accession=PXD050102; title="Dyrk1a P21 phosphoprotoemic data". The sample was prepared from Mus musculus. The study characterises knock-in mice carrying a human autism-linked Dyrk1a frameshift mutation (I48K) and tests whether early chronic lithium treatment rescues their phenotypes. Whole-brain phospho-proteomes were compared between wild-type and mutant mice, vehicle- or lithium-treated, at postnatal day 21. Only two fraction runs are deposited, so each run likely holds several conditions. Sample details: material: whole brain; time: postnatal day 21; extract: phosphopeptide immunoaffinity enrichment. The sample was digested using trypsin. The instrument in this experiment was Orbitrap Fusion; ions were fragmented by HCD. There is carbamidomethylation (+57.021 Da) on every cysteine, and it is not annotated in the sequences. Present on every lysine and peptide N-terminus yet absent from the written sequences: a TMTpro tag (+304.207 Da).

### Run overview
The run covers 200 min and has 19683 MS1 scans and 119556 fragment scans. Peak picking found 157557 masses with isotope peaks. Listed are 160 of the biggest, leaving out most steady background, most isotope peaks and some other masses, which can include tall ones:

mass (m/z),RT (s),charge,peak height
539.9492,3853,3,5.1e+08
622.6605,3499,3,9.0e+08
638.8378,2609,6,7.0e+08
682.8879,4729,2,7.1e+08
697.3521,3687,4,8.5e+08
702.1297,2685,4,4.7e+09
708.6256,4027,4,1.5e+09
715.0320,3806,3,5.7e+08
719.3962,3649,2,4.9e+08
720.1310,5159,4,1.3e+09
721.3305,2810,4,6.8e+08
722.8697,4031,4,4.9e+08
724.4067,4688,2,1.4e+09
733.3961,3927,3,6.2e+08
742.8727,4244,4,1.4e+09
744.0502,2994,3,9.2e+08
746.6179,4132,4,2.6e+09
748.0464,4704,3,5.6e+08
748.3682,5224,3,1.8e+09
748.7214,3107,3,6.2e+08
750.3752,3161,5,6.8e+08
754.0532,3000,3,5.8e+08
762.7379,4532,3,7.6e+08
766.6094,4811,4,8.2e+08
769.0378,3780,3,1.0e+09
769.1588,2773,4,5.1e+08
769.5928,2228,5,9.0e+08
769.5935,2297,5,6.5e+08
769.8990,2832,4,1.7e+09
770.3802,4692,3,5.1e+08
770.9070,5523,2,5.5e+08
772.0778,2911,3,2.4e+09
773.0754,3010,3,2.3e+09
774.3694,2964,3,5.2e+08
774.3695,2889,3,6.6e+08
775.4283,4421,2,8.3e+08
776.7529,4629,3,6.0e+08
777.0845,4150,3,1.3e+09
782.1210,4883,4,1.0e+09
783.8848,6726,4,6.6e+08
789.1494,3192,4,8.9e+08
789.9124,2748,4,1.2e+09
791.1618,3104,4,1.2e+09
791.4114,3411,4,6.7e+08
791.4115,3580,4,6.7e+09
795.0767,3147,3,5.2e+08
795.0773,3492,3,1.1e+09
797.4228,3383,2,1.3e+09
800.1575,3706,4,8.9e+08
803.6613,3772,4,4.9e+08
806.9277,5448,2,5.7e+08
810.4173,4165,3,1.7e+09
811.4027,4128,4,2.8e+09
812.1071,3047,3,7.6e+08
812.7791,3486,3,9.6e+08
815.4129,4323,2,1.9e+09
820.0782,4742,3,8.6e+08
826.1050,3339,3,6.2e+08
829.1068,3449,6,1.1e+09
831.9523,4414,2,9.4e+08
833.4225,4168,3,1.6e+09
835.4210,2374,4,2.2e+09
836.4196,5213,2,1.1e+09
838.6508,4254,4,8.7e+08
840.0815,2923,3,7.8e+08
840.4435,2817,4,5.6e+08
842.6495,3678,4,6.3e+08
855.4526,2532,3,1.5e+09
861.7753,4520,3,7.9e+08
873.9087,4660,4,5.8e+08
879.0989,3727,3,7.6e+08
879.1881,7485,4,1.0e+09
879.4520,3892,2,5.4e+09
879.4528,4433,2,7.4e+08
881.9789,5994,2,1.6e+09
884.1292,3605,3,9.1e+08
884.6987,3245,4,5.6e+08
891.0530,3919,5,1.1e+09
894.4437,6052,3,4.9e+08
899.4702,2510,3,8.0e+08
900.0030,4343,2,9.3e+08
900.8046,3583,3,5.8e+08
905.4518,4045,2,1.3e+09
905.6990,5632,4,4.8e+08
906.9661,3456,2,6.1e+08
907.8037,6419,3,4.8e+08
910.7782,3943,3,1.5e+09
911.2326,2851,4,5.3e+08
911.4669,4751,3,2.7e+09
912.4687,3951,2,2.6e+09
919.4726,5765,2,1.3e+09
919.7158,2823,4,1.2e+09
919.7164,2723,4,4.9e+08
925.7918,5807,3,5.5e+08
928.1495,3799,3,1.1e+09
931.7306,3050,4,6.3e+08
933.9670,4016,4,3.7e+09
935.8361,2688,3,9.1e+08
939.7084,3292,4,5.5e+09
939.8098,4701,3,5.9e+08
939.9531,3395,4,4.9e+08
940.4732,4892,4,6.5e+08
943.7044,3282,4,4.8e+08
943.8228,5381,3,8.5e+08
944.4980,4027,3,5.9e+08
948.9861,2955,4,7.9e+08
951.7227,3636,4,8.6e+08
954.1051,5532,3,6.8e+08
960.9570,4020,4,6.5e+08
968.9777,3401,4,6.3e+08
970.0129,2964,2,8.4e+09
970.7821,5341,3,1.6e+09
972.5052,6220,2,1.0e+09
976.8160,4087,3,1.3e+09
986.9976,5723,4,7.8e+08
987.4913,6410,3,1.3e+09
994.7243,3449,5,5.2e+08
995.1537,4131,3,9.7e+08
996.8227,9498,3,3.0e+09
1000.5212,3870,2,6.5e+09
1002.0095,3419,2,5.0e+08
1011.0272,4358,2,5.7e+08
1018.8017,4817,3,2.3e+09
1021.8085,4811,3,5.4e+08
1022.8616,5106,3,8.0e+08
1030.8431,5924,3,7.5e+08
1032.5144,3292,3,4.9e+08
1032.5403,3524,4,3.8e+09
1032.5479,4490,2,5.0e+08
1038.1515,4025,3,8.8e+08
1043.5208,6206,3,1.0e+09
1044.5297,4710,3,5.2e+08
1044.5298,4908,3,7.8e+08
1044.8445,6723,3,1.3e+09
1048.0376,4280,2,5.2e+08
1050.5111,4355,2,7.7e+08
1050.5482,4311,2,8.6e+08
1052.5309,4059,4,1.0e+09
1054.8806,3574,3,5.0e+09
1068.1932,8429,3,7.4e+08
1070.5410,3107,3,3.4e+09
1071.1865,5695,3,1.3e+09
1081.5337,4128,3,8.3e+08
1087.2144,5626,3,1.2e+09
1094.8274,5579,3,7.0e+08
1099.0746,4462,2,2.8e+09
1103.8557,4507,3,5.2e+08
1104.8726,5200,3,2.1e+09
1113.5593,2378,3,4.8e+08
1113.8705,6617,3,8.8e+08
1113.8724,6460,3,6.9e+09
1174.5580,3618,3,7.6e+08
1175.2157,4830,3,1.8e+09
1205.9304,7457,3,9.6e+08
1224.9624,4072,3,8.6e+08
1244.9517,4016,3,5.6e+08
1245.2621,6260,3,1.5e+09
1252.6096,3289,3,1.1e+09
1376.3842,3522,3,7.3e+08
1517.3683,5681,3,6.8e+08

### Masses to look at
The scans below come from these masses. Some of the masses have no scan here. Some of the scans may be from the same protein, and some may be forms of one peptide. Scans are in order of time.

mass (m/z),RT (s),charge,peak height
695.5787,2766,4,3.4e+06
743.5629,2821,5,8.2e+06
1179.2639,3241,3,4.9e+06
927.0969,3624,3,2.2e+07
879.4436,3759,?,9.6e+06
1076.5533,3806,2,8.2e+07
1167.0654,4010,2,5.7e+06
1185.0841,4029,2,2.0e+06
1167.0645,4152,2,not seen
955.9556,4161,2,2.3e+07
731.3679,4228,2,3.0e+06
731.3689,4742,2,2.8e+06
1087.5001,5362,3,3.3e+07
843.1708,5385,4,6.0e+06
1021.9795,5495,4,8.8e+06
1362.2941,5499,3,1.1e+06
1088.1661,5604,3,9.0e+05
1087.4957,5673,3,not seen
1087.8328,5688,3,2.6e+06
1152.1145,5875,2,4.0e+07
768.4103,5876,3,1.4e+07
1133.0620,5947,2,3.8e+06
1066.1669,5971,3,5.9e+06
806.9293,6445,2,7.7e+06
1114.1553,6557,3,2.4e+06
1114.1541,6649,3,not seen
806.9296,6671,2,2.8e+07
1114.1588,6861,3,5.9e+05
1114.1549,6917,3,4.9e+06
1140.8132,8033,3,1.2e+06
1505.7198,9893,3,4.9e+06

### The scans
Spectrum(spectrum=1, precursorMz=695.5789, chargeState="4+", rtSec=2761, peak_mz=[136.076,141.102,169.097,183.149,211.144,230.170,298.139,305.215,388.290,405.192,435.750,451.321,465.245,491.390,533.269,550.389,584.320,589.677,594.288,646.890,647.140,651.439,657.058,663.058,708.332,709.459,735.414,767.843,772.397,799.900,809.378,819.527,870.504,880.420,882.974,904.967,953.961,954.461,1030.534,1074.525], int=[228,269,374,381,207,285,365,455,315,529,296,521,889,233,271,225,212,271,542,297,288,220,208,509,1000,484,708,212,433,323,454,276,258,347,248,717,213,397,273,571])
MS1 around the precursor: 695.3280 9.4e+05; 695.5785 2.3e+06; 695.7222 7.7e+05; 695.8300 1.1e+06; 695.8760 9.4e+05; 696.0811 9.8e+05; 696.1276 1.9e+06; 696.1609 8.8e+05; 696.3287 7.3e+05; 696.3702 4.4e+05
Top hit: CENTPLIGRES(+79.97)PPPSYTSSM(+15.99)R
Posterior probability: 0.65
Competing matches: CENTPLIGRESPPPSY(+79.97)TSSM(+15.99)R, probability 0.05; CENTPLIGRESPPPSYTS(+79.97)SM(+15.99)R, probability 0.05; CENTPLIGRESPPPSYTSS(+79.97)M(+15.99)R, probability 0.05
Peak assignments (top candidate): b1 +C (465.245); b2 +E (594.288); b3 +N (708.332); b4 +T (809.378); y5-CH4SO (533.269); y8-CH4SO (880.420); y10-CH4SO (1074.525); b11-H3PO4++ (772.397); Y immonium (136.076); cleaved tag (305.215)

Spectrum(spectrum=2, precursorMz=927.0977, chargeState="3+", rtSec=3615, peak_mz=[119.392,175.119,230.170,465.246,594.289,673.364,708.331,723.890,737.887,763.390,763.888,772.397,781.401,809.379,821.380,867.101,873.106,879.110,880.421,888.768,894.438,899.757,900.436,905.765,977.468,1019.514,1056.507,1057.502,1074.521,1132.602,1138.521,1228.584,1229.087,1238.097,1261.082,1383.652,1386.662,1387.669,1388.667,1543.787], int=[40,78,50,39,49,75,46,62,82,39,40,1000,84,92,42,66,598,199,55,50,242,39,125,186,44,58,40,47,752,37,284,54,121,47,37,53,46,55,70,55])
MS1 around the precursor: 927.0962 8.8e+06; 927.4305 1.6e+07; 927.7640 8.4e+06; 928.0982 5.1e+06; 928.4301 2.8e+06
Top hit: CENTPLIGRES(+79.97)PPPSYTSSM(+15.99)R
Posterior probability: 0.99
Competing matches: n/a
Peak assignments: y1 +R (175.119); y10 (1138.521); b1 +C (465.246); b2 +E (594.289); b3 +N (708.331); b4 +T (809.379); b6 +PL (1019.514); b7 +I (1132.602); b9++ +GR (673.364); b10++ +E (737.887); b11++ +S(+79.97) (821.380); y8-CH4SO (880.421); y9-CH4SO (977.468); y10-CH4SO (1074.521); b11-H3PO4 (1543.787); b11-H3PO4++ (772.397); precursor-H3PO4+++ (894.438); precursor-CH4SO+++ (905.765)

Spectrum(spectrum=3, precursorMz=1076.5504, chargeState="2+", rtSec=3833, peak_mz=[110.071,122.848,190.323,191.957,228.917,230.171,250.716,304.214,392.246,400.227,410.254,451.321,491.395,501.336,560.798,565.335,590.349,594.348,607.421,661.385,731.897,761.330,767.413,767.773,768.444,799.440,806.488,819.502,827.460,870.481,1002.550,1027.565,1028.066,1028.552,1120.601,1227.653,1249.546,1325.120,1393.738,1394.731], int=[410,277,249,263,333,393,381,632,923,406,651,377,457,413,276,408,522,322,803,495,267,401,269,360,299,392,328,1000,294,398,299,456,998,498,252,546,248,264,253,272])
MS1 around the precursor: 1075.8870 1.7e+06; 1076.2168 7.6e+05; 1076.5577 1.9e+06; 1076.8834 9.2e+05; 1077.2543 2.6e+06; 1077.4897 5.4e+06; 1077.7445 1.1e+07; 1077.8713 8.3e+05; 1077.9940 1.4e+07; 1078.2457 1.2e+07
Top hit: SPTAPS(+79.97)PQAYSETK
Posterior probability: 0.99
Competing matches: n/a
Peak assignments: y1 +K (451.321); y4 +SET (768.444); y6 +AY (1002.550); y8 +PQ (1227.653); b1 +S (392.246); b3 +PT (590.349); b4 +A (661.385); y10-H3PO4 (1393.738); b6-H3PO4 (827.460); precursor-H3PO4++ (1027.565); precursor-H3PO4++ isotope (1028.066); y10-H3PO4 isotope (1394.731)

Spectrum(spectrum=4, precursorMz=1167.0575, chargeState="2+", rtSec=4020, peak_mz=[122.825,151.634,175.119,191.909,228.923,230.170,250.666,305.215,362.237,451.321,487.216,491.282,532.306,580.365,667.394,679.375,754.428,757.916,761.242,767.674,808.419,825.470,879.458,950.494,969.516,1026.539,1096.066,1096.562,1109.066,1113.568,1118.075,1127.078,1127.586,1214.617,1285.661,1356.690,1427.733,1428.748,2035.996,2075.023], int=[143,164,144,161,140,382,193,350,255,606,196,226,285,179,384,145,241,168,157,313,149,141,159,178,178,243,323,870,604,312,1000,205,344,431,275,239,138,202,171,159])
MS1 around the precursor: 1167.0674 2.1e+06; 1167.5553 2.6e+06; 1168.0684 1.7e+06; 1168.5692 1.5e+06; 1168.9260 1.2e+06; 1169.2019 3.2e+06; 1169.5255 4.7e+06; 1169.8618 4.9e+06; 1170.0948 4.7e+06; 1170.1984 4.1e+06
Top hit: GTS(+79.97)FEAAATSGGSASSEK
Posterior probability: 0.85
Competing matches: GT(+79.97)SFEAAATSGGSASSEK, probability 0.15
Peak assignments (top candidate): y1 +K (451.321); y2 +E (580.365); y3 +S (667.394); y4 +S (754.428); y5 +A (825.470); y7 +GS (969.516); y8 +G (1026.539); y9 +S (1113.568); y10 +T (1214.617); y11 +A (1285.661); y12 +A (1356.690); y13 +A (1427.733); b1 +G (362.237); y9-NH3 (1096.562); b3-H3PO4 (532.306); b4-H3PO4 (679.375); b5-H3PO4 (808.419); b6-H3PO4 (879.458); b7-H3PO4 (950.494); precursor-H3PO4++ (1118.075); cleaved tag (305.215); y13 isotope (1428.748)

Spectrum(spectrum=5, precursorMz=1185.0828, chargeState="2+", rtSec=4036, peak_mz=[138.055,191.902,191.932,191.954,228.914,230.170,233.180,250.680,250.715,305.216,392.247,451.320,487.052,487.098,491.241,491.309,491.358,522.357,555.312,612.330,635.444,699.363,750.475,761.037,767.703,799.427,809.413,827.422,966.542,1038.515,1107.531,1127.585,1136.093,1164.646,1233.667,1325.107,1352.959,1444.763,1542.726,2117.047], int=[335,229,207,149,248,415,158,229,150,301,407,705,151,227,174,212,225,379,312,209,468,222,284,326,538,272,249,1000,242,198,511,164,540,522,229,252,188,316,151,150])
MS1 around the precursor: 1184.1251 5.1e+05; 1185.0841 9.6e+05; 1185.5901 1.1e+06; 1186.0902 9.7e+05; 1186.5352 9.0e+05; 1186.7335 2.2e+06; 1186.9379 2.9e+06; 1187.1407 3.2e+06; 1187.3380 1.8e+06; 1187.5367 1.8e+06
Top hit: SYGSQPNS(+79.97)PTSEDLAK
Posterior probability: 0.99
Competing matches: n/a
Peak assignments: y1 +K (451.320); y2 +A (522.357); y3 +L (635.444); y4 +D (750.475); y6 +SE (966.542); y8 +PT (1164.646); y11 +PNS(+79.97) (1542.726); b1 +S (392.247); b2 +Y (555.312); b3 +G (612.330); b4 +S (699.363); b5 +Q (827.422); b7 +PN (1038.515); y9-H3PO4 (1233.667); y11-H3PO4 (1444.763); b5-H2O (809.413); b8-H3PO4 (1107.531); a5 (799.427); precursor-H3PO4++ (1136.093); cleaved tag (305.216)

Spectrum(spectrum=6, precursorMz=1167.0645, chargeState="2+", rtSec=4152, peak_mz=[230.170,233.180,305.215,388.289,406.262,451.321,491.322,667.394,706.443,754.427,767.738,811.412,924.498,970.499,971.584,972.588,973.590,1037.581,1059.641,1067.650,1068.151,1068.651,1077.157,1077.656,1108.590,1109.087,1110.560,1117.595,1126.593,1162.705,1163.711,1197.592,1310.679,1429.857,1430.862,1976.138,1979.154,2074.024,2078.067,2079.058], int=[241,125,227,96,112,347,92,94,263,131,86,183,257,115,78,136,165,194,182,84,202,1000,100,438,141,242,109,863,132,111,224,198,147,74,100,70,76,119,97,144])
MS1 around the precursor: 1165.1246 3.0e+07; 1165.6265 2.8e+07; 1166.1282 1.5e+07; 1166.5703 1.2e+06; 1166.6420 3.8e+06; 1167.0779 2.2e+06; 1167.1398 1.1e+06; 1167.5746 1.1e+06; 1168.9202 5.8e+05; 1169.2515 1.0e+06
Top hit: GTS(+79.97)FEAAATSGGSASSEK
Posterior probability: 0.30
Competing matches: GT(+79.97)SFEAAATSGGSASSEK, probability 0.10; GTSFEAAATS(+79.97)GGSASSEK, probability 0.05; GTSFEAAAT(+79.97)SGGSASSEK, probability 0.05
Peak assignments (top candidate): y1 +K (451.321); y3 +SE (667.394); y4 +S (754.427); y10-NH3 (1197.592); cleaved tag (305.215)

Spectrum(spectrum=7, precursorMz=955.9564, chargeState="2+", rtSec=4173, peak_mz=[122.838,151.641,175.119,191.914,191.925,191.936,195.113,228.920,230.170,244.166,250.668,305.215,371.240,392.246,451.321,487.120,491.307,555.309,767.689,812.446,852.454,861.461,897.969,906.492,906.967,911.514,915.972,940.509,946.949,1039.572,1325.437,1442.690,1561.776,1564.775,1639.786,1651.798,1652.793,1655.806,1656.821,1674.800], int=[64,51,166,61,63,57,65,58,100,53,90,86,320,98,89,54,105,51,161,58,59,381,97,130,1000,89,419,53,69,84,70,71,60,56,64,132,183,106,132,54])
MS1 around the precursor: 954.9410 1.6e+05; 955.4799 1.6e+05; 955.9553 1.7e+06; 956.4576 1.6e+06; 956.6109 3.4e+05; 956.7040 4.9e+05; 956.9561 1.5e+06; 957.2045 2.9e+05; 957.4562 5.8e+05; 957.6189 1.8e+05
Top hit: SYGSLVQSSCS(+79.97)PVR
Posterior probability: 0.75
Competing matches: SYGSLVQS(+79.97)SCSPVR, probability 0.10; SYGSLVQSS(+79.97)CSPVR, probability 0.10
Peak assignments (top candidate): y1 +R (175.119); y3 +PV (371.240); b1 +S (392.246); b2 +Y (555.309); b5 +GSL (812.446); b6 +V (911.514); b7 +Q (1039.572); b11-H3PO4 (1442.690); precursor-H3PO4++ (906.967); precursor-H2O++ (946.949); cleaved tag (305.215)

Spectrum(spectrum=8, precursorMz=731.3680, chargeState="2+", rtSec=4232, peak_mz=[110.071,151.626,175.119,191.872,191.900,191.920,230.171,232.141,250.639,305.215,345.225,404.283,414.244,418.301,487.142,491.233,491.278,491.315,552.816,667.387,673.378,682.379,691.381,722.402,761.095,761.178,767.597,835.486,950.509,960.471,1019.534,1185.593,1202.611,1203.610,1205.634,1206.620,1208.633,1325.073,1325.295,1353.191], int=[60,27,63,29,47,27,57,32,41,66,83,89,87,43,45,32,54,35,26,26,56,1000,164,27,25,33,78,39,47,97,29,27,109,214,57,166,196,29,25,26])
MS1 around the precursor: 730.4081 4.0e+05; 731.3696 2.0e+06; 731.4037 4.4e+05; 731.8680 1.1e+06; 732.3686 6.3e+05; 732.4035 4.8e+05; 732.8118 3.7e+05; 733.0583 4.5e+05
Top hit: VSSSGLDS(+79.97)LGR
Posterior probability: 0.99
Competing matches: n/a
Peak assignments: y1 +R (175.119); y2 +G (232.141); y3 +L (345.225); b1 +V (404.283); b2 +S (491.315); b5 +SSG (722.402); b6 +L (835.486); b7 +D (950.509); y4-H3PO4 (414.244); y10-H3PO4 (960.471); b8-H3PO4 (1019.534); precursor-H3PO4++ (682.379); cleaved tag (305.215)

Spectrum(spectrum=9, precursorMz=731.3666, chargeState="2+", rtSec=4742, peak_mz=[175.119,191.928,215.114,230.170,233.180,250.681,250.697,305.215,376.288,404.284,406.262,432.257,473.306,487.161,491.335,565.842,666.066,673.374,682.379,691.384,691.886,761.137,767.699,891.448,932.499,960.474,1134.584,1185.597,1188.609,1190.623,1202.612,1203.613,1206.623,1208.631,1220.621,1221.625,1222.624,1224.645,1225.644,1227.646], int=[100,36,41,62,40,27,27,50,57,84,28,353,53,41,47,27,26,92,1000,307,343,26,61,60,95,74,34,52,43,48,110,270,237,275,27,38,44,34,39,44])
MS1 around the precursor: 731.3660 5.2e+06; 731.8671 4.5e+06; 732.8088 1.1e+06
Top hit: VS(+79.97)SSGLDSLGR
Posterior probability: 0.85
Competing matches: n/a
Peak assignments: y1 +R (175.119); y4 +SLG (432.257); y9 (891.448); b1 +V (404.284); y2-NH3 (215.114); y10-H3PO4 (960.474); b2-H3PO4 (473.306); b7-H3PO4 (932.499); a1 (376.288); precursor-H3PO4++ (682.379); cleaved tag (305.215)

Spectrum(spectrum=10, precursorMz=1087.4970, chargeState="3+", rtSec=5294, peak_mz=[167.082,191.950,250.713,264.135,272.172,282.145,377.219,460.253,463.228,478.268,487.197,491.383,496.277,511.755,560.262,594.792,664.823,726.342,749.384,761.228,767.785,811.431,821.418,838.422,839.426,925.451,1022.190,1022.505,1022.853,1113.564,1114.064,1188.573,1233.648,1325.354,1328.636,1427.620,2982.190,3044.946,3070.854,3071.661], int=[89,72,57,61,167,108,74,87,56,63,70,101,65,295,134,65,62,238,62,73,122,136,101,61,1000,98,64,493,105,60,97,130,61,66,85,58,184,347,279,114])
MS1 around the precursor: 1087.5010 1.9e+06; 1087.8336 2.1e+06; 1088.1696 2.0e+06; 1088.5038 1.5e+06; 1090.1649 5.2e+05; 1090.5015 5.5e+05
Top hit: SSCSLPPSLTTSTLAS(+79.97)PS(+79.97)PPSSGHSTPR
Posterior probability: 0.65
Competing matches: SSCSLPPSLTTS(+79.97)TLASPS(+79.97)PPSSGHSTPR, probability 0.10; SSCSLPPSLTT(+79.97)STLASPS(+79.97)PPSSGHSTPR, probability 0.05; SSCSLPPSLTTST(+79.97)LASPS(+79.97)PPSSGHSTPR, probability 0.05
Peak assignments (top candidate): y2 +PR (272.172); y4 +ST (460.253); y9 (925.451); y9++ (463.228); y10 +P (1022.505); y10++ (511.755); b4 (726.342); b5 +L (839.426); b9 (1233.648); y12-H3PO4 (1188.573); y12-H3PO4++ (594.792); b5-H2O (821.418); a5 (811.431); internal PPS-H2O (264.135); internal PPS (282.145); internal PPSLT (496.277)

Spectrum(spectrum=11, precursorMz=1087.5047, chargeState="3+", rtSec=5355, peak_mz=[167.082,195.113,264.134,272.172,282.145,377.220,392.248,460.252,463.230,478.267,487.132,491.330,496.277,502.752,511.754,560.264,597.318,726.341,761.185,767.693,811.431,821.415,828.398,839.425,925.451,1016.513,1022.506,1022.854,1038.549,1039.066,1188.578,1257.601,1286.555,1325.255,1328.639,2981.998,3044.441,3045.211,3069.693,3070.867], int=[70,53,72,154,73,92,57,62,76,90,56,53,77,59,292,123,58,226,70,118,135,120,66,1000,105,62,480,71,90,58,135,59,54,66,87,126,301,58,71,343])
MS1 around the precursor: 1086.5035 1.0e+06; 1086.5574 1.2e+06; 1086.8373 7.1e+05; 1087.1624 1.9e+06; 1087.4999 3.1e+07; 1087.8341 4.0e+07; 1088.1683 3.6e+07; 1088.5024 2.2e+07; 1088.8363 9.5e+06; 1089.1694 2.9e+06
Top hit: SSCSLPPSLTTSTLAS(+79.97)PS(+79.97)PPSSGHSTPR
Posterior probability: 0.55
Competing matches: SSCSLPPS(+79.97)LTTSTLASPS(+79.97)PPSSGHSTPR, probability 0.15; SSCSLPPSLTTS(+79.97)TLASPS(+79.97)PPSSGHSTPR, probability 0.10
Peak assignments (top candidate): y2 +PR (272.172); y4 +ST (460.252); y5 +H (597.318); y8 +SSG (828.398); y9 +P (925.451); y9++ (463.230); y10 +P (1022.506); y10++ (511.754); y12 +PS(+79.97) (1286.555); b1 +S (392.248); b4 +SCS (726.341); b5 +L (839.425); y10-H2O++ (502.752); y12-H3PO4 (1188.578); b5-H2O (821.415); a5 (811.431); internal PP (195.113); internal PPS-H2O (264.134); internal PPS (282.145); internal PPSLT (496.277)

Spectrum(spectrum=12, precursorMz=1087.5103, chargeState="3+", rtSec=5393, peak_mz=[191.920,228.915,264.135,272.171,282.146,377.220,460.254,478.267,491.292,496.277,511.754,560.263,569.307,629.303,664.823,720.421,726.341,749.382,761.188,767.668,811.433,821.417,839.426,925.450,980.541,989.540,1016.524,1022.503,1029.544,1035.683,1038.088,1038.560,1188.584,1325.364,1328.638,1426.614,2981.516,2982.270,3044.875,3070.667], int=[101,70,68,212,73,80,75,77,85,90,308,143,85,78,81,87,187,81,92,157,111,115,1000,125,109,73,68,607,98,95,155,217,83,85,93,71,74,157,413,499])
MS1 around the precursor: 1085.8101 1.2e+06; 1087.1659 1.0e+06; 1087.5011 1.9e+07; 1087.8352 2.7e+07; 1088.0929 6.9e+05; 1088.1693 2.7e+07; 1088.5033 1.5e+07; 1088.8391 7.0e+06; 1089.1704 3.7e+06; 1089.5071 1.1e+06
Top hit: SSCSLPPSLTTSTLAS(+79.97)PS(+79.97)PPSSGHSTPR
Posterior probability: 0.75
Competing matches: SSCSLPPS(+79.97)LTTSTLASPS(+79.97)PPSSGHSTPR, probability 0.05
Peak assignments (top candidate): y2 +PR (272.171); y4 +ST (460.254); y9 (925.450); y10 +P (1022.503); y10++ (511.754); b4 (726.341); b5 +L (839.426); y12-H3PO4 (1188.584); y14-H3PO4 (1426.614); b5-H2O (821.417); a5 (811.433); internal PPS-H2O (264.135); internal PPS (282.146); internal PPSLT (496.277)

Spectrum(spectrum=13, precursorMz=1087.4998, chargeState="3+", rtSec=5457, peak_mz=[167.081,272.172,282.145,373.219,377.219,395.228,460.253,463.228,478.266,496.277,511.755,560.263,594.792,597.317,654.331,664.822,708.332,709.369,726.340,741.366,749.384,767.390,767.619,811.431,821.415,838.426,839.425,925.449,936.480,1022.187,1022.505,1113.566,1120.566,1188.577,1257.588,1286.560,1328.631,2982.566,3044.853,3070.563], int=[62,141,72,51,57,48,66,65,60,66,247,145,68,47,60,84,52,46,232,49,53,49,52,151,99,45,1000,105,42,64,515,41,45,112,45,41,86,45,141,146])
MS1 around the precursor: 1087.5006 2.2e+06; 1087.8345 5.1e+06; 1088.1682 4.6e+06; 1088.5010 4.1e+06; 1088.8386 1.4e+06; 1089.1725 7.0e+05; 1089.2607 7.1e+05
Top hit: SSCSLPPSLTTSTLAS(+79.97)PS(+79.97)PPSSGHSTPR
Posterior probability: 0.55
Competing matches: SSCSLPPSLT(+79.97)TSTLASPS(+79.97)PPSSGHSTPR, probability 0.15; SSCSLPPSLTT(+79.97)STLASPS(+79.97)PPSSGHSTPR, probability 0.10; SSCSLPPSLTTS(+79.97)TLASPS(+79.97)PPSSGHSTPR, probability 0.05
Peak assignments (top candidate): y2 +PR (272.172); y3 +T (373.219); y4 +S (460.253); y5 +H (597.317); y6 +G (654.331); y7 +S (741.366); y9 +PS (925.449); y9++ (463.228); y10 +P (1022.505); y10++ (511.755); y12 +PS(+79.97) (1286.560); b4 (726.340); b5 +L (839.425); b6 +P (936.480); b8 +PS (1120.566); y12-H3PO4 (1188.577); y12-H3PO4++ (594.792); b4-H2O (708.332); b5-H2O (821.415); a5 (811.431); internal PPS (282.145); internal SLPP (395.228); internal PPSLT (496.277)

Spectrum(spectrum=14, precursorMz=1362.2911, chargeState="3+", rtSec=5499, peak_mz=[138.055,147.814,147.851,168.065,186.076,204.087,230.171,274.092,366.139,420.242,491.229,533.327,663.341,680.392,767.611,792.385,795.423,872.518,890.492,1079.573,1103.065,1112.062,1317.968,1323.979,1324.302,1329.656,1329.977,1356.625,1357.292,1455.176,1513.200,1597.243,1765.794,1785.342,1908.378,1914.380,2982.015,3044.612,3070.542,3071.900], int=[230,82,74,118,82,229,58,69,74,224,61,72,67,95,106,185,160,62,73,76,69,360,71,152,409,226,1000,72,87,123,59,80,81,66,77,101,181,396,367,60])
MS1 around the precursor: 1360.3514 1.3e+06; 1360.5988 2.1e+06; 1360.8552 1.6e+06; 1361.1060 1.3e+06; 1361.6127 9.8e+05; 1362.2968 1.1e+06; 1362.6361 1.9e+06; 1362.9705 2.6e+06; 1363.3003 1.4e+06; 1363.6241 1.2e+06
Top hit: DLFNGLDS(+79.97)EEENDGEEEVRPSKDEIGSSSGR
Posterior probability: 0.85
Competing matches: n/a
Peak assignments: y7 (663.341); y8 +E (792.385); y18++ (1112.062); b1 +D (420.242); b2 +L (533.327); b3 +F (680.392); b7 (1079.573); y18-H2O++ (1103.065); y27-H3PO4++ (1597.243); precursor-NH3+++ (1356.625)

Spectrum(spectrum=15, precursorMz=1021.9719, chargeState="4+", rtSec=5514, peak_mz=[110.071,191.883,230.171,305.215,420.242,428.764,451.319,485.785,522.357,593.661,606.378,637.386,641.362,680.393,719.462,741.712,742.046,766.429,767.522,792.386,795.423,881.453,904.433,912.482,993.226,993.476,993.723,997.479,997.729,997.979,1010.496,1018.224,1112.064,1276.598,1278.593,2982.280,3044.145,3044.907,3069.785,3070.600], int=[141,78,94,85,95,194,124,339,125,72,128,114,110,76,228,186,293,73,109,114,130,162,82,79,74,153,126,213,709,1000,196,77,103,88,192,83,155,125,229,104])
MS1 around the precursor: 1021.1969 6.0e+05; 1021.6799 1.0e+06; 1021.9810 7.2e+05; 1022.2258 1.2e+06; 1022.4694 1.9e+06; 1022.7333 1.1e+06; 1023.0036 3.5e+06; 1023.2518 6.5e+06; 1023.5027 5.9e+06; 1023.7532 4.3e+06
Same neutral mass as scan 14, at another charge and at about the same time. The peaks in common include that scan's b1, b3, y8 and y18++.
Top hit: DLFNGLDS(+79.97)EEENDGEEEVRPSKDEIGSSSGR
Posterior probability: 0.60
Competing matches: n/a
Peak assignments: y8 (792.386); y14+++ (593.661); y18++ (1112.064); y18+++ (741.712); b1 +D (420.242); b3 +LF (680.393); precursor-H3PO4++++ (997.479); cleaved tag (305.215); y18+++ isotope (742.046); precursor-H3PO4++++ isotope (997.729); precursor-H3PO4++++ 2nd isotope (997.979)

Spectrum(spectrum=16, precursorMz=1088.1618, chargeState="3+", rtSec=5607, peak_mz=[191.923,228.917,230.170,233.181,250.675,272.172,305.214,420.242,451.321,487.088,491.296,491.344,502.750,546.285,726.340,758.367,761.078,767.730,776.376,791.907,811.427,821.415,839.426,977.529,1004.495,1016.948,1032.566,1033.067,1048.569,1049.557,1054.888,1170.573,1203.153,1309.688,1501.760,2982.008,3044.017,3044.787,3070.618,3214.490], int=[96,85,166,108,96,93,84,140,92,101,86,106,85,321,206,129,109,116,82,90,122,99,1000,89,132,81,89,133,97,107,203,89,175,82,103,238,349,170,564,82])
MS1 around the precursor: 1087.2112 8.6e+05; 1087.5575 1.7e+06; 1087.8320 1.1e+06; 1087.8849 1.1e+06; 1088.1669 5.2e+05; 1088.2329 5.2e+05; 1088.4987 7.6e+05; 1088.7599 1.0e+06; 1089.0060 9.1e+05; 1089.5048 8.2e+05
Top hit: unassigned

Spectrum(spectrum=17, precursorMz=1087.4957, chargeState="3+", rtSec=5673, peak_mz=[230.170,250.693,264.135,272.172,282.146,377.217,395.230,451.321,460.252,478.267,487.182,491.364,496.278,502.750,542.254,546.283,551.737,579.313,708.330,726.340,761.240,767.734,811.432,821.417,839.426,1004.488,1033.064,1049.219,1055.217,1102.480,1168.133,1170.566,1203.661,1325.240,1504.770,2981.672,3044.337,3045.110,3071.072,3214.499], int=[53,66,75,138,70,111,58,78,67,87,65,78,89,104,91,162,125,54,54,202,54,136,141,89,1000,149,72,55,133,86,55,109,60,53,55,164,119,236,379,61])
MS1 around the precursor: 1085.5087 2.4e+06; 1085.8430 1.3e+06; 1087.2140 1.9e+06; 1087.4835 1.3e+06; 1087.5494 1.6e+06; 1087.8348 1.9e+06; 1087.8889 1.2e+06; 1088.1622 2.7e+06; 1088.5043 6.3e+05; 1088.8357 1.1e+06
Top hit: SSCSLPPSLTTSTLASPS(+79.97)PPSS(+79.97)GHSTPR
Posterior probability: 0.20
Competing matches: SSCSLPPSLTTSTLASPS(+79.97)PPS(+79.97)SGHSTPR, probability 0.15
Peak assignments (top candidate): y2 +PR (272.172); y4 +ST (460.252); y10++ (551.737); b4 (726.340); b5 +L (839.426); y10-H3PO4 (1004.488); y10-H3PO4++ (502.750); b4-H2O (708.330); b5-H2O (821.417); b12-H2O (1504.770); a5 (811.432); internal PPS-H2O (264.135); internal PPS (282.146); internal SLPP (395.230); internal PPSLT (496.278)

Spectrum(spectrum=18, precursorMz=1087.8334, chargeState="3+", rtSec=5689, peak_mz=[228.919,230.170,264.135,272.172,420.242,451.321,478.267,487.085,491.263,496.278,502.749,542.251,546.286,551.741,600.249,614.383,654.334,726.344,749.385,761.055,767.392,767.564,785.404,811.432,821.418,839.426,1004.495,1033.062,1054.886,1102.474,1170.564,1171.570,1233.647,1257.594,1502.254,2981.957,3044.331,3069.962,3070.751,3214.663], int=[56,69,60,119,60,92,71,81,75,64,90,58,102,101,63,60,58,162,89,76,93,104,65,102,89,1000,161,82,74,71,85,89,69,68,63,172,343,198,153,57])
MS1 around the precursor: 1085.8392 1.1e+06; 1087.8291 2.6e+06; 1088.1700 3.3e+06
Top hit: SSCSLPPSLTTSTLASPS(+79.97)PPSS(+79.97)GHSTPR via the M+1 peak
Posterior probability: 0.25
Competing matches: SSCSLPPSLTTSTLASPS(+79.97)PPS(+79.97)SGHSTPR via the M+1 peak, probability 0.15
Peak assignments (top candidate): y2 +PR (272.172); y6 (654.334); y10 (1102.474); y10++ (551.741); b4 (726.344); b5 +L (839.426); b9 (1233.647); y10-H3PO4 (1004.495); y10-H3PO4++ (502.749); b5-H2O (821.418); a5 (811.432); internal PPSLT (496.278)

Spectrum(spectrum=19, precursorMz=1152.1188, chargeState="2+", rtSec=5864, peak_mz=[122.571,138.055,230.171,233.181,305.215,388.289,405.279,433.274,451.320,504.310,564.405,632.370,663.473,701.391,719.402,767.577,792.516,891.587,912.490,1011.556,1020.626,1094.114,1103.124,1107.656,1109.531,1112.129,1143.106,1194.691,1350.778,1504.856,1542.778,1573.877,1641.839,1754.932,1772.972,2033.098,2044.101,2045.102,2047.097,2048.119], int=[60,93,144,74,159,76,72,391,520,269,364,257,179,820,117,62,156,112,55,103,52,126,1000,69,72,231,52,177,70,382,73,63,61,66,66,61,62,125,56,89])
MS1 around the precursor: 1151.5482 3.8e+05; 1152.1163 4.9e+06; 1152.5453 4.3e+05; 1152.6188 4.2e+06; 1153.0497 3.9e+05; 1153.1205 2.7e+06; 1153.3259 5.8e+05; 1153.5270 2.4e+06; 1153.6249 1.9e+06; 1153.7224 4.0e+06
Top hit: QAQS(+79.97)PGGVSSEVEVLK
Posterior probability: 0.99
Competing matches: n/a
Peak assignments: y1 +K (451.320); y2 +L (564.405); y3 +V (663.473); y4 +E (792.516); y5 +V (891.587); y6 +E (1020.626); y7 +S (1107.656); y8 +S (1194.691); y10 +GV (1350.778); y12 +PG (1504.856); b1 +Q (433.274); b2 +A (504.310); b3 +Q (632.370); b8 (1109.531); y13-H3PO4 (1573.877); y15-H3PO4 (1772.972); b4-H3PO4 (701.391); b7-H3PO4 (912.490); b8-H3PO4 (1011.556); b13-H3PO4 (1542.778); b14-H3PO4 (1641.839); b15-H3PO4 (1754.932); a1 (405.279); precursor-H3PO4++ (1103.124); precursor-H2O++ (1143.106); cleaved tag (305.215)

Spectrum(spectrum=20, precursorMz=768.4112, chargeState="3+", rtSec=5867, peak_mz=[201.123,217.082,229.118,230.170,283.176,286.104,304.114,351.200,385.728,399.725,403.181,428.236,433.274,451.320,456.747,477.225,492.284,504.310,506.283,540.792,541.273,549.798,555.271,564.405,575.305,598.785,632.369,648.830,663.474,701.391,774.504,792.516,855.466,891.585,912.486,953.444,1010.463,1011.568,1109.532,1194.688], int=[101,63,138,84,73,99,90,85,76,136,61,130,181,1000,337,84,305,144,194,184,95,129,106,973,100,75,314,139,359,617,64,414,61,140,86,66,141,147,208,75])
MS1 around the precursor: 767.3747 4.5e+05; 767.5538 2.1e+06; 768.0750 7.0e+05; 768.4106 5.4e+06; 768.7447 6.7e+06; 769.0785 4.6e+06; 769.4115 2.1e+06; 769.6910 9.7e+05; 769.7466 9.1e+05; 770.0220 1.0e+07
Same neutral mass as scan 19, in a different charge state and at about the same time. Shared peaks include scan 19's b3, b8, y1, y2, y3, y4, y5 and y8.
Top hit: QAQS(+79.97)PGGVSSEVEVLK
Posterior probability: 0.99
Competing matches: n/a
Peak assignments: y1 +K (451.320); y2 +L (564.405); y3 +V (663.474); y4 +E (792.516); y5 +V (891.585); y8 +SSE (1194.688); b1 +Q (433.274); b2 +A (504.310); b3 +Q (632.369); b6 +S(+79.97)PG (953.444); b7 +G (1010.463); b8 +V (1109.532); y4-H2O (774.504); b4-H3PO4 (701.391); b6-H3PO4 (855.466); b7-H3PO4 (912.486); internal EV-CO (201.123); internal SE (217.082); internal EV (229.118); internal SSE-H2O (286.104); internal SSE (304.114); internal VSSE (403.181)

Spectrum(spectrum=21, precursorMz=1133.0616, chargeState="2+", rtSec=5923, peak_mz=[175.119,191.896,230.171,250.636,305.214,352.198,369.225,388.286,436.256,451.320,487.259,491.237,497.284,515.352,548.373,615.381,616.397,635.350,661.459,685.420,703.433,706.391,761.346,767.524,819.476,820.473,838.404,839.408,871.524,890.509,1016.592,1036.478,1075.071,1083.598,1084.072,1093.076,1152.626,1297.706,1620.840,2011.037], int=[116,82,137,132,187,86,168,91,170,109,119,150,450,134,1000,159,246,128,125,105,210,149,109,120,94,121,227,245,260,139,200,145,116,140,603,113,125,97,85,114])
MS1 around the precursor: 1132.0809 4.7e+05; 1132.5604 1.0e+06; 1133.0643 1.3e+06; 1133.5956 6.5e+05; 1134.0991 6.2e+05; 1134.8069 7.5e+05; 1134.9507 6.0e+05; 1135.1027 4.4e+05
Top hit: MAQALALQAGS(+79.97)PEDGAPPR via the M+1 peak
Posterior probability: 0.98
Competing matches: n/a
Peak assignments: y1 +R (175.119); y3 +PP (369.225); y5 +GA (497.284); y8 +PED (838.404); b1 +M (436.256); b3 +AQ (635.350); b4 +A (706.391); b5 +L (819.476); b6 +A (890.509); y3-NH3 (352.198); cleaved tag (305.214); b5 isotope (820.473); y8 isotope (839.408)

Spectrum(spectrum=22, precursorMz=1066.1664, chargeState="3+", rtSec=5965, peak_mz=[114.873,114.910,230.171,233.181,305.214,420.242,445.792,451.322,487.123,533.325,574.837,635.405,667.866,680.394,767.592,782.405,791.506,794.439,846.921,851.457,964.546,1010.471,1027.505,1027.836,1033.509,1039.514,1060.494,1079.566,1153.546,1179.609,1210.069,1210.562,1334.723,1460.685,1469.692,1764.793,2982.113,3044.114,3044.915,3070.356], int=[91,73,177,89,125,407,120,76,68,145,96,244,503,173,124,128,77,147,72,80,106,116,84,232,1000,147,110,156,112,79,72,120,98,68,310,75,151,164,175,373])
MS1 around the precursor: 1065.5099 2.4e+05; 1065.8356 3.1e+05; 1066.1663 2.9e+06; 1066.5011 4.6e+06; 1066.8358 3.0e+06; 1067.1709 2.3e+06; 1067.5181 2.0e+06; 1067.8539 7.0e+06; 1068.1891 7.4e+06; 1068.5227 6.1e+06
Against scan 14, this peptide measures about 888.37 Da lighter. The peaks in common include scan 14's b1, b2, b3 and b7. Shifted by that mass, divided by the ion's charge: that scan's y18++ to 667.866 (y9++ here).
Top hit: DLFNGLDS(+79.97)EEENDGEEEVRPSK
Posterior probability: 0.99
Competing matches: n/a
Peak assignments: y1 +K (451.322); y3 +PS (635.405); y4 +R (791.506); y5++ +V (445.792); y7++ +EE (574.837); y9 +GE (1334.723); y9++ (667.866); y11++ +ND (782.405); y12++ +E (846.921); b1 +D (420.242); b2 +L (533.325); b3 +F (680.394); b4 +N (794.439); b5 +G (851.457); b6 +L (964.546); b7 +D (1079.566); y15-H3PO4++ (1010.471); y19-H3PO4++ (1210.069); b13-H3PO4 (1764.793); precursor-H3PO4+++ (1033.509); precursor-NH3+++ (1060.494); cleaved tag (305.214); y19-H3PO4++ isotope (1210.562)

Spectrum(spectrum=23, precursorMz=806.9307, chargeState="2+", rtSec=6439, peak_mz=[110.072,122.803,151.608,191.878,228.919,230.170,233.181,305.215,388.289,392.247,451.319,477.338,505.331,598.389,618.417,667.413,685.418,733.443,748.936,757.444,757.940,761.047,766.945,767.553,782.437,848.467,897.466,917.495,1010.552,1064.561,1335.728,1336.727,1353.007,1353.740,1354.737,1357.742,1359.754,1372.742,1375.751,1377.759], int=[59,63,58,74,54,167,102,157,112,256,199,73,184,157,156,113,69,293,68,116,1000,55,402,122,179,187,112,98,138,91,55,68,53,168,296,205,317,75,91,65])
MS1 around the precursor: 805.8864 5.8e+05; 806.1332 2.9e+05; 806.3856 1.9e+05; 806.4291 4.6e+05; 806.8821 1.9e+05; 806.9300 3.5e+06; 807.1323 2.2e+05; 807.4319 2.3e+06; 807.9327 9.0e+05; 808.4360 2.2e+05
Top hit: SILDDS(+79.97)FK
Posterior probability: 0.99
Competing matches: n/a
Peak assignments: y1 +K (451.319); y2 +F (598.389); b1 +S (392.247); b2 +I (505.331); b3 +L (618.417); b4 +D (733.443); b5 +D (848.467); y3-H3PO4 (667.413); y4-H3PO4 (782.437); y5-H3PO4 (897.466); y6-H3PO4 (1010.552); b6-H3PO4 (917.495); b7-H3PO4 (1064.561); a2 (477.338); precursor-H3PO4++ (757.940); cleaved tag (305.215)

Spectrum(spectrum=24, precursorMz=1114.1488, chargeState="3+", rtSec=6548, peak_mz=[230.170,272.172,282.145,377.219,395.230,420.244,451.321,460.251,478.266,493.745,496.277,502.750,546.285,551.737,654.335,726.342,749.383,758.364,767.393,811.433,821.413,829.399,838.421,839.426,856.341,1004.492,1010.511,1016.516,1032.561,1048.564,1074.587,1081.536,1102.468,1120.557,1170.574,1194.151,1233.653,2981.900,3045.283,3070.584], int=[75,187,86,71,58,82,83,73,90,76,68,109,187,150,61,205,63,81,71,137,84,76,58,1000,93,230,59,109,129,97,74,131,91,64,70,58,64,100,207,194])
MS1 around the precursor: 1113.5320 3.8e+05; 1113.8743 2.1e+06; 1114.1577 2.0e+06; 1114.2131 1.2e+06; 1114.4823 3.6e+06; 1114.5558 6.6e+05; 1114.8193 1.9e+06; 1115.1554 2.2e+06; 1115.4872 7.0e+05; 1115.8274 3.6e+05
Top hit: SSCSLPPSLTTS(+79.97)TLASPS(+79.97)PPS(+79.97)SGHSTPR
Posterior probability: 0.40
Competing matches: SSCSLPPSLTT(+79.97)STLASPS(+79.97)PPS(+79.97)SGHSTPR, probability 0.30; SSCSLPPSLTTS(+79.97)TLAS(+79.97)PSPPS(+79.97)SGHSTPR, probability 0.05
Peak assignments (top candidate): y2 +PR (272.172); y4 +ST (460.251); y6 +GH (654.335); y10 (1102.468); y10++ (551.737); b4 (726.342); b5 +L (839.426); b8 +PPS (1120.557); b9 +L (1233.653); y10-H3PO4 (1004.492); y10-H3PO4++ (502.750); b5-H2O (821.413); a5 (811.433); internal PPS (282.145); internal SLPP (395.230); internal PPSLT (496.277)

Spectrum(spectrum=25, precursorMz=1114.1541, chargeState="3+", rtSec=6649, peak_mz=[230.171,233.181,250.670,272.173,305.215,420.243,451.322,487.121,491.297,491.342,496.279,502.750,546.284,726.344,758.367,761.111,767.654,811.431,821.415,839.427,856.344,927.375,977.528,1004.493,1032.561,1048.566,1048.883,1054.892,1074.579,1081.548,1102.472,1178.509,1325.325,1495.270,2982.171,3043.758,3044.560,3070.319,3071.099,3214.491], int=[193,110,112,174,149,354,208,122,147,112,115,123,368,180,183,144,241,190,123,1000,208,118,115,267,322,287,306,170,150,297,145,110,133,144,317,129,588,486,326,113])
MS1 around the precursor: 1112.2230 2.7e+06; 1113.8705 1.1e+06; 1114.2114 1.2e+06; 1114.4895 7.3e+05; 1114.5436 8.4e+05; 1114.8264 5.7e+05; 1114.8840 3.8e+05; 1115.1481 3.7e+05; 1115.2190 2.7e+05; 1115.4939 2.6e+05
Top hit: SSCSLPPSLTTS(+79.97)TLASPS(+79.97)PPS(+79.97)SGHSTPR
Posterior probability: 0.20
Competing matches: SSCSLPPSLT(+79.97)TSTLASPS(+79.97)PPS(+79.97)SGHSTPR, probability 0.15
Peak assignments (top candidate): y2 +PR (272.173); y10 (1102.472); b4 (726.344); b5 +L (839.427); y10-H3PO4 (1004.493); y10-H3PO4++ (502.750); b5-H2O (821.415); a5 (811.431); internal PPSLT (496.279); cleaved tag (305.215)

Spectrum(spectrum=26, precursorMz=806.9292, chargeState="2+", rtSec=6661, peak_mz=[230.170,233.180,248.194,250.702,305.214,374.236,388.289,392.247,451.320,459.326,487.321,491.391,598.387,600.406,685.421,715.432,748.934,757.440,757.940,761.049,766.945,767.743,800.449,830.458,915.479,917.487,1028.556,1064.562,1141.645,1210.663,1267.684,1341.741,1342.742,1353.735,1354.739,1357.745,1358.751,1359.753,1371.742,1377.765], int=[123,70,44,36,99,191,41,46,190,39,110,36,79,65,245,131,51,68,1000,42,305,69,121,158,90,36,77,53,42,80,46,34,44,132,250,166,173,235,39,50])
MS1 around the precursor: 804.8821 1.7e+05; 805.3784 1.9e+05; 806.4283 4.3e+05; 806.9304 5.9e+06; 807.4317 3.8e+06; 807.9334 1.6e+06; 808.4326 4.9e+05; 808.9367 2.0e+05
Top hit: S(+79.97)ILDDSFK
Posterior probability: 0.99
Competing matches: n/a
Peak assignments: y1 +K (451.320); y2 +F (598.387); y3 +S (685.421); y4 +D (800.449); y5 +D (915.479); y6 +L (1028.556); y7 +I (1141.645); b2-H3PO4 (487.321); b3-H3PO4 (600.406); b4-H3PO4 (715.432); b5-H3PO4 (830.458); b6-H3PO4 (917.487); b7-H3PO4 (1064.562); precursor-H3PO4++ (757.940); cleaved tag (305.214)

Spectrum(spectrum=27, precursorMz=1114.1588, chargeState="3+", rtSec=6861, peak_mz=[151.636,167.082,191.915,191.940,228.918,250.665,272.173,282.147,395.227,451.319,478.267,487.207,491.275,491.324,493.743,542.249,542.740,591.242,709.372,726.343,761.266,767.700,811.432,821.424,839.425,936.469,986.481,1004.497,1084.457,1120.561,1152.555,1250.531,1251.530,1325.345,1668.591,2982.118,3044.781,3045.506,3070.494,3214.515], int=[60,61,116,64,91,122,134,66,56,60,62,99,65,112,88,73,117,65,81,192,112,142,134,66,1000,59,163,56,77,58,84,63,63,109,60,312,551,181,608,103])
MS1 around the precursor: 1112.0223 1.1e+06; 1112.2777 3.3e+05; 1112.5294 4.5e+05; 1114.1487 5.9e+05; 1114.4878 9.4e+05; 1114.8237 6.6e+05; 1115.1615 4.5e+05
Top hit: SSCSLPPSLT(+79.97)TS(+79.97)TLASPSPPSSGHST(+79.97)PR
Posterior probability: 0.15
Competing matches: SSCSLPPSLTT(+79.97)S(+79.97)TLASPSPPSSGHST(+79.97)PR, probability 0.10; SSCSLPPSLT(+79.97)TS(+79.97)TLASPSPPSSGHS(+79.97)TPR, probability 0.05; SSCSLPPSLT(+79.97)TS(+79.97)TLASPSPPSS(+79.97)GHSTPR, probability 0.05
Peak assignments (top candidate): y2 +PR (272.173); y23++ (1251.530); b4 (726.343); b5 +L (839.425); b6 +P (936.469); b8 +PS (1120.561); y10-H3PO4 (1004.497); y10-H2O (1084.457); y10-H2O++ (542.740); b5-H2O (821.424); a5 (811.432); internal PPS (282.147); internal SLPP (395.227)

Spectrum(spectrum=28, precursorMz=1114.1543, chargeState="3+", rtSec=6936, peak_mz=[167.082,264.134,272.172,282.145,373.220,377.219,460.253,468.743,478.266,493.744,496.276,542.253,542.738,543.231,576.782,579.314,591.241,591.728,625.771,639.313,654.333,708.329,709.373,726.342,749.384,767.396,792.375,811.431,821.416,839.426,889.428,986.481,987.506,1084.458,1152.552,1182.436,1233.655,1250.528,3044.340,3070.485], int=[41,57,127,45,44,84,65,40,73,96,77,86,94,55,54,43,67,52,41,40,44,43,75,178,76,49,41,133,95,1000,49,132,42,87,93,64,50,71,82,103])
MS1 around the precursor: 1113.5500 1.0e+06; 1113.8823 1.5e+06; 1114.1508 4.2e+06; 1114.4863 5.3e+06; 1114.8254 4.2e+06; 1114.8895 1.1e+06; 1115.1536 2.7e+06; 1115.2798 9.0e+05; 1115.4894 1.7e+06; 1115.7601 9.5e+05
Top hit: SSCSLPPSLTTSTLASPS(+79.97)PPS(+79.97)S(+79.97)GHSTPR
Posterior probability: 0.50
Competing matches: SSCSLPPSLTTSTLAS(+79.97)PSPPS(+79.97)S(+79.97)GHSTPR, probability 0.10; SSCSLPPSLTT(+79.97)STLASPSPPS(+79.97)S(+79.97)GHSTPR, probability 0.10; SSCSLPPSLT(+79.97)TSTLASPSPPS(+79.97)S(+79.97)GHSTPR, probability 0.05
Peak assignments (top candidate): y2 +PR (272.172); y3 +T (373.220); y4 +S (460.253); y6 +GH (654.333); y10 (1182.436); y10++ (591.728); b3 +SSC (639.313); b4 +S (726.342); b5 +L (839.426); b9 (1233.655); y10-H3PO4 (1084.458); y10-H3PO4++ (542.738); b4-H2O (708.329); b5-H2O (821.416); a5 (811.431); internal PPS-H2O (264.134); internal PPS (282.145); internal PPSLT (496.276)

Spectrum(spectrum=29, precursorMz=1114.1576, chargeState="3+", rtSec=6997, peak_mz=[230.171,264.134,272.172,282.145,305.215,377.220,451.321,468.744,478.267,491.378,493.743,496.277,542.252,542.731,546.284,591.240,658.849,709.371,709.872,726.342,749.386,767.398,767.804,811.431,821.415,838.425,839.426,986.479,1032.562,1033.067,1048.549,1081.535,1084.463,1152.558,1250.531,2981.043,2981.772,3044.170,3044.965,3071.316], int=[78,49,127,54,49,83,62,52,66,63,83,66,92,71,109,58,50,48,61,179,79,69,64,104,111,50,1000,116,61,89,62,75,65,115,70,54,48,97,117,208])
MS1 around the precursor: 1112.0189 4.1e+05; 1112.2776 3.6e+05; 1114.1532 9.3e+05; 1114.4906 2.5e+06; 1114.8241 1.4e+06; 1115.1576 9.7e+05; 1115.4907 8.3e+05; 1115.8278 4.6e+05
Top hit: SSCSLPPS(+79.97)LTTSTLASPSPPS(+79.97)S(+79.97)GHSTPR
Posterior probability: 0.15
Competing matches: SSCSLPPSLTT(+79.97)STLASPSPPSS(+79.97)GHST(+79.97)PR, probability 0.10; SSCSLPPSLTT(+79.97)STLASPSPPS(+79.97)SGHST(+79.97)PR, probability 0.05; SSCSLPPSLTTSTLASPS(+79.97)PPS(+79.97)S(+79.97)GHSTPR, probability 0.05
Peak assignments (top candidate): y2 +PR (272.172); b4 (726.342); b5 +L (839.426); y10-H3PO4 (1084.463); y10-H3PO4++ (542.731); b5-H2O (821.415); a5 (811.431); internal PSP-H2O (264.134); internal PSP (282.145); cleaved tag (305.215)

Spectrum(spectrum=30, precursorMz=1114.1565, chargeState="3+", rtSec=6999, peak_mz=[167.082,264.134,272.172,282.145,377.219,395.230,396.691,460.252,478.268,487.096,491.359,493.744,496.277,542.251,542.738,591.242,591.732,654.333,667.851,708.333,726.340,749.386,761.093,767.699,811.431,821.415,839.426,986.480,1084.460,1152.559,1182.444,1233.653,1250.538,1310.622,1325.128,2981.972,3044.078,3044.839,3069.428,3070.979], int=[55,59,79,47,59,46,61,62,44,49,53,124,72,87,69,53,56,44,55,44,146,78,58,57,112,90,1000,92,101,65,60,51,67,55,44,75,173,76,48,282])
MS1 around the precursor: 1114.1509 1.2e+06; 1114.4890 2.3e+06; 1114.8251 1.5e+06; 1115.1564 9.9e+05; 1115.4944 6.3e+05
Top hit: SSCSLPPSLTTSTLASPS(+79.97)PPS(+79.97)S(+79.97)GHSTPR
Posterior probability: 0.65
Competing matches: SSCSLPPSLTTSTLAS(+79.97)PSPPS(+79.97)S(+79.97)GHSTPR, probability 0.15
Peak assignments (top candidate): y2 +PR (272.172); y4 +ST (460.252); y6 +GH (654.333); y10 (1182.444); b4 (726.340); b5 +L (839.426); b9 (1233.653); y10-H3PO4 (1084.460); y10-H3PO4++ (542.738); b4-H2O (708.333); b5-H2O (821.415); a5 (811.431); internal PPS-H2O (264.134); internal PPS (282.145); internal SLPP (395.230); internal PPSLT (496.277)

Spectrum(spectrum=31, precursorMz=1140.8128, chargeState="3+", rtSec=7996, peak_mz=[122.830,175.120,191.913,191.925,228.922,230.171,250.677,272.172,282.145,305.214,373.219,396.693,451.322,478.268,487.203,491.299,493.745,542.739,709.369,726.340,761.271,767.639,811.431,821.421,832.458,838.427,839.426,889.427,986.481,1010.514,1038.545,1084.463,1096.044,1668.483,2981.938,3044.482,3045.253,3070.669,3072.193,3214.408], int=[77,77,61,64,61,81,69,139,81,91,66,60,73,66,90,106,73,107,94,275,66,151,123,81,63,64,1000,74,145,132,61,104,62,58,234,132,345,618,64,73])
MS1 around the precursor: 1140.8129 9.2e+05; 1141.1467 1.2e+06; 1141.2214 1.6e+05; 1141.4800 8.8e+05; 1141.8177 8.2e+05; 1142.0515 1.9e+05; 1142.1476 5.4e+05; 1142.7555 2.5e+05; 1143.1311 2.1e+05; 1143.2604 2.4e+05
Top hit: SSCSLPPSLTTS(+79.97)TLASPS(+79.97)PPS(+79.97)S(+79.97)GHSTPR
Posterior probability: 0.10
Competing matches: SSCSLPPS(+79.97)LTTS(+79.97)TLASPSPPS(+79.97)S(+79.97)GHSTPR, probability 0.10; SSCSLPPS(+79.97)LTTST(+79.97)LASPSPPS(+79.97)S(+79.97)GHSTPR, probability 0.05; SSCSLPPSLTTST(+79.97)LASPS(+79.97)PPS(+79.97)S(+79.97)GHSTPR, probability 0.05
Peak assignments (top candidate): y1 +R (175.120); y2 +P (272.172); y3 +T (373.219); b4 (726.340); b5 +L (839.426); y10-H3PO4 (1084.463); y10-H3PO4++ (542.739); b5-H2O (821.421); a5 (811.431); internal PPS (282.145); cleaved tag (305.214)

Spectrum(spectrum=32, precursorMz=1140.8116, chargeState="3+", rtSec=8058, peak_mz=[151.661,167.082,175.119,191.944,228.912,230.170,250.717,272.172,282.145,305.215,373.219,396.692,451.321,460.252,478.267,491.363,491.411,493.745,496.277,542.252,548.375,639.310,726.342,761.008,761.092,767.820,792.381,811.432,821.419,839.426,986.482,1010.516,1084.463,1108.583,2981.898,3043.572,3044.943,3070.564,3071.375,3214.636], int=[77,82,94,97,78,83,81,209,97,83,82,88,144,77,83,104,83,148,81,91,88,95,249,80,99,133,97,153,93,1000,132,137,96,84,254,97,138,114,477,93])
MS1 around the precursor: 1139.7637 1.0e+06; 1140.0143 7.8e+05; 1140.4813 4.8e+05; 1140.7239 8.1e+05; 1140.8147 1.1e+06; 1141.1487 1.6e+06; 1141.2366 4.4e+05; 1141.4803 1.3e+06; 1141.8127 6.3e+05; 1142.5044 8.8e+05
Top hit: SSCSLPPSLT(+79.97)TSTLASPS(+79.97)PPS(+79.97)S(+79.97)GHSTPR
Posterior probability: 0.15
Competing matches: SSCSLPPSLTT(+79.97)STLASPS(+79.97)PPS(+79.97)S(+79.97)GHSTPR, probability 0.15; SSCSLPPSLT(+79.97)TSTLAS(+79.97)PSPPS(+79.97)S(+79.97)GHSTPR, probability 0.10; SSCSLPPSLTT(+79.97)STLAS(+79.97)PSPPS(+79.97)S(+79.97)GHSTPR, probability 0.10
Peak assignments (top candidate): y1 +R (175.119); y2 +P (272.172); y3 +T (373.219); y4 +S (460.252); b3 +SSC (639.310); b4 +S (726.342); b5 +L (839.426); y10-H3PO4 (1084.463); b5-H2O (821.419); a5 (811.432); internal PPS (282.145); cleaved tag (305.215)

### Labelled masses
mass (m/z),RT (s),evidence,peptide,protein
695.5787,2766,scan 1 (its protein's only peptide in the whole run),CENTPLIGRES(+79.97)PPPSYTSSM(+15.99)R (site uncertain),Ttyh3 (rests on one peptide)
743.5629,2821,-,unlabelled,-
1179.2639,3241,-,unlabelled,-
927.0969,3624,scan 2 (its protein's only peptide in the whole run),CENTPLIGRES(+79.97)PPPSYTSSM(+15.99)R,Ttyh3 (rests on one peptide)
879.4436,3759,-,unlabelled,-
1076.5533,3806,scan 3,SPTAPS(+79.97)PQAYSETK,Cgnl1
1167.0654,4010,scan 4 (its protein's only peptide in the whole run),GTS(+79.97)FEAAATSGGSASSEK (site uncertain),Etfa (rests on one peptide)
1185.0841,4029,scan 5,SYGSQPNS(+79.97)PTSEDLAK,Cgnl1
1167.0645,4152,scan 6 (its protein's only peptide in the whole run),GTS(+79.97)FEAAATSGGSASSEK (only a guess),"Etfa, if the peptide is right (rests on one peptide)"
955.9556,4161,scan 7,SYGSLVQSSCS(+79.97)PVR (site uncertain),Lysmd1
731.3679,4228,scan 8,VSSSGLDS(+79.97)LGR,Ppfia3
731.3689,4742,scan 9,VS(+79.97)SSGLDSLGR,Ppfia3
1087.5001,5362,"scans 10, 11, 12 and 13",SSCSLPPSLTTSTLAS(+79.97)PS(+79.97)PPSSGHSTPR (uncertain),"Ppfia3, if the peptide is right"
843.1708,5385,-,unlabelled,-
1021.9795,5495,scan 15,DLFNGLDS(+79.97)EEENDGEEEVRPSKDEIGSSSGR (uncertain),"Lysmd1, if the peptide is right"
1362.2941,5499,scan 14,DLFNGLDS(+79.97)EEENDGEEEVRPSKDEIGSSSGR,Lysmd1
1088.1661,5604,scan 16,unlabelled,-
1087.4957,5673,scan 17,SSCSLPPSLTTSTLASPS(+79.97)PPSS(+79.97)GHSTPR (only a guess),"Ppfia3, if the peptide is right"
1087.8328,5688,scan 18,SSCSLPPSLTTSTLASPS(+79.97)PPSS(+79.97)GHSTPR via the M+1 peak (only a guess),"Ppfia3, if the peptide is right"
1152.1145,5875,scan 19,QAQS(+79.97)PGGVSSEVEVLK,Ppfia3
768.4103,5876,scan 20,QAQS(+79.97)PGGVSSEVEVLK,Ppfia3
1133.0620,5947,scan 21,MAQALALQAGS(+79.97)PEDGAPPR via the M+1 peak,Ppfia3
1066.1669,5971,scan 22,DLFNGLDS(+79.97)EEENDGEEEVRPSK,Lysmd1
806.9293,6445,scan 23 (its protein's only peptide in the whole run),SILDDS(+79.97)FK,Heph (rests on one peptide)
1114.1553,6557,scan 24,SSCSLPPSLTTS(+79.97)TLASPS(+79.97)PPS(+79.97)SGHSTPR (only a guess),"Ppfia3, if the peptide is right"
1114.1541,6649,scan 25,SSCSLPPSLTTS(+79.97)TLASPS(+79.97)PPS(+79.97)SGHSTPR (only a guess),"Ppfia3, if the peptide is right"
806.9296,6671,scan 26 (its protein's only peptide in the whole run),S(+79.97)ILDDSFK,Heph (rests on one peptide)
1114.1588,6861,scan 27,SSCSLPPSLT(+79.97)TS(+79.97)TLASPSPPSSGHST(+79.97)PR (only a guess),"Ppfia3, if the peptide is right"
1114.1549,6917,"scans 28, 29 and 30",SSCSLPPSLTTSTLASPS(+79.97)PPS(+79.97)S(+79.97)GHSTPR (uncertain),"Ppfia3, if the peptide is right"
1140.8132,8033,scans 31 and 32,SSCSLPPSLT(+79.97)TSTLASPS(+79.97)PPS(+79.97)S(+79.97)GHSTPR (only a guess),"Ppfia3, if the peptide is right"
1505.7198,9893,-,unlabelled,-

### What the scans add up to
- Scans 3 and 5: 2 peptides of Cingulin-like protein 1 (Cgnl1, Q6AW69). These scans cover residues 196-211 and 257-270 of its 1297 residues.
- Scans 7, 14 and 22: 3 peptides of LysM and putative peptidoglycan-binding domain-containing protein 1 (Lysmd1, Q9D0E3). These scans cover residues 23-36 and 92-122 of its 226 residues. Scan 15 may belong here too.
- Scans 8, 9, 10, 13, 19, 20 and 21: 4 peptides of Liprin-alpha-3 (Ppfia3, P60469). These scans cover residues 139-154, 638-648, 651-678 and 727-745 of its 1194 residues. Scans 11, 12, 17, 18, 24, 25, 27, 28, 29, 30, 31 and 32 may belong here too.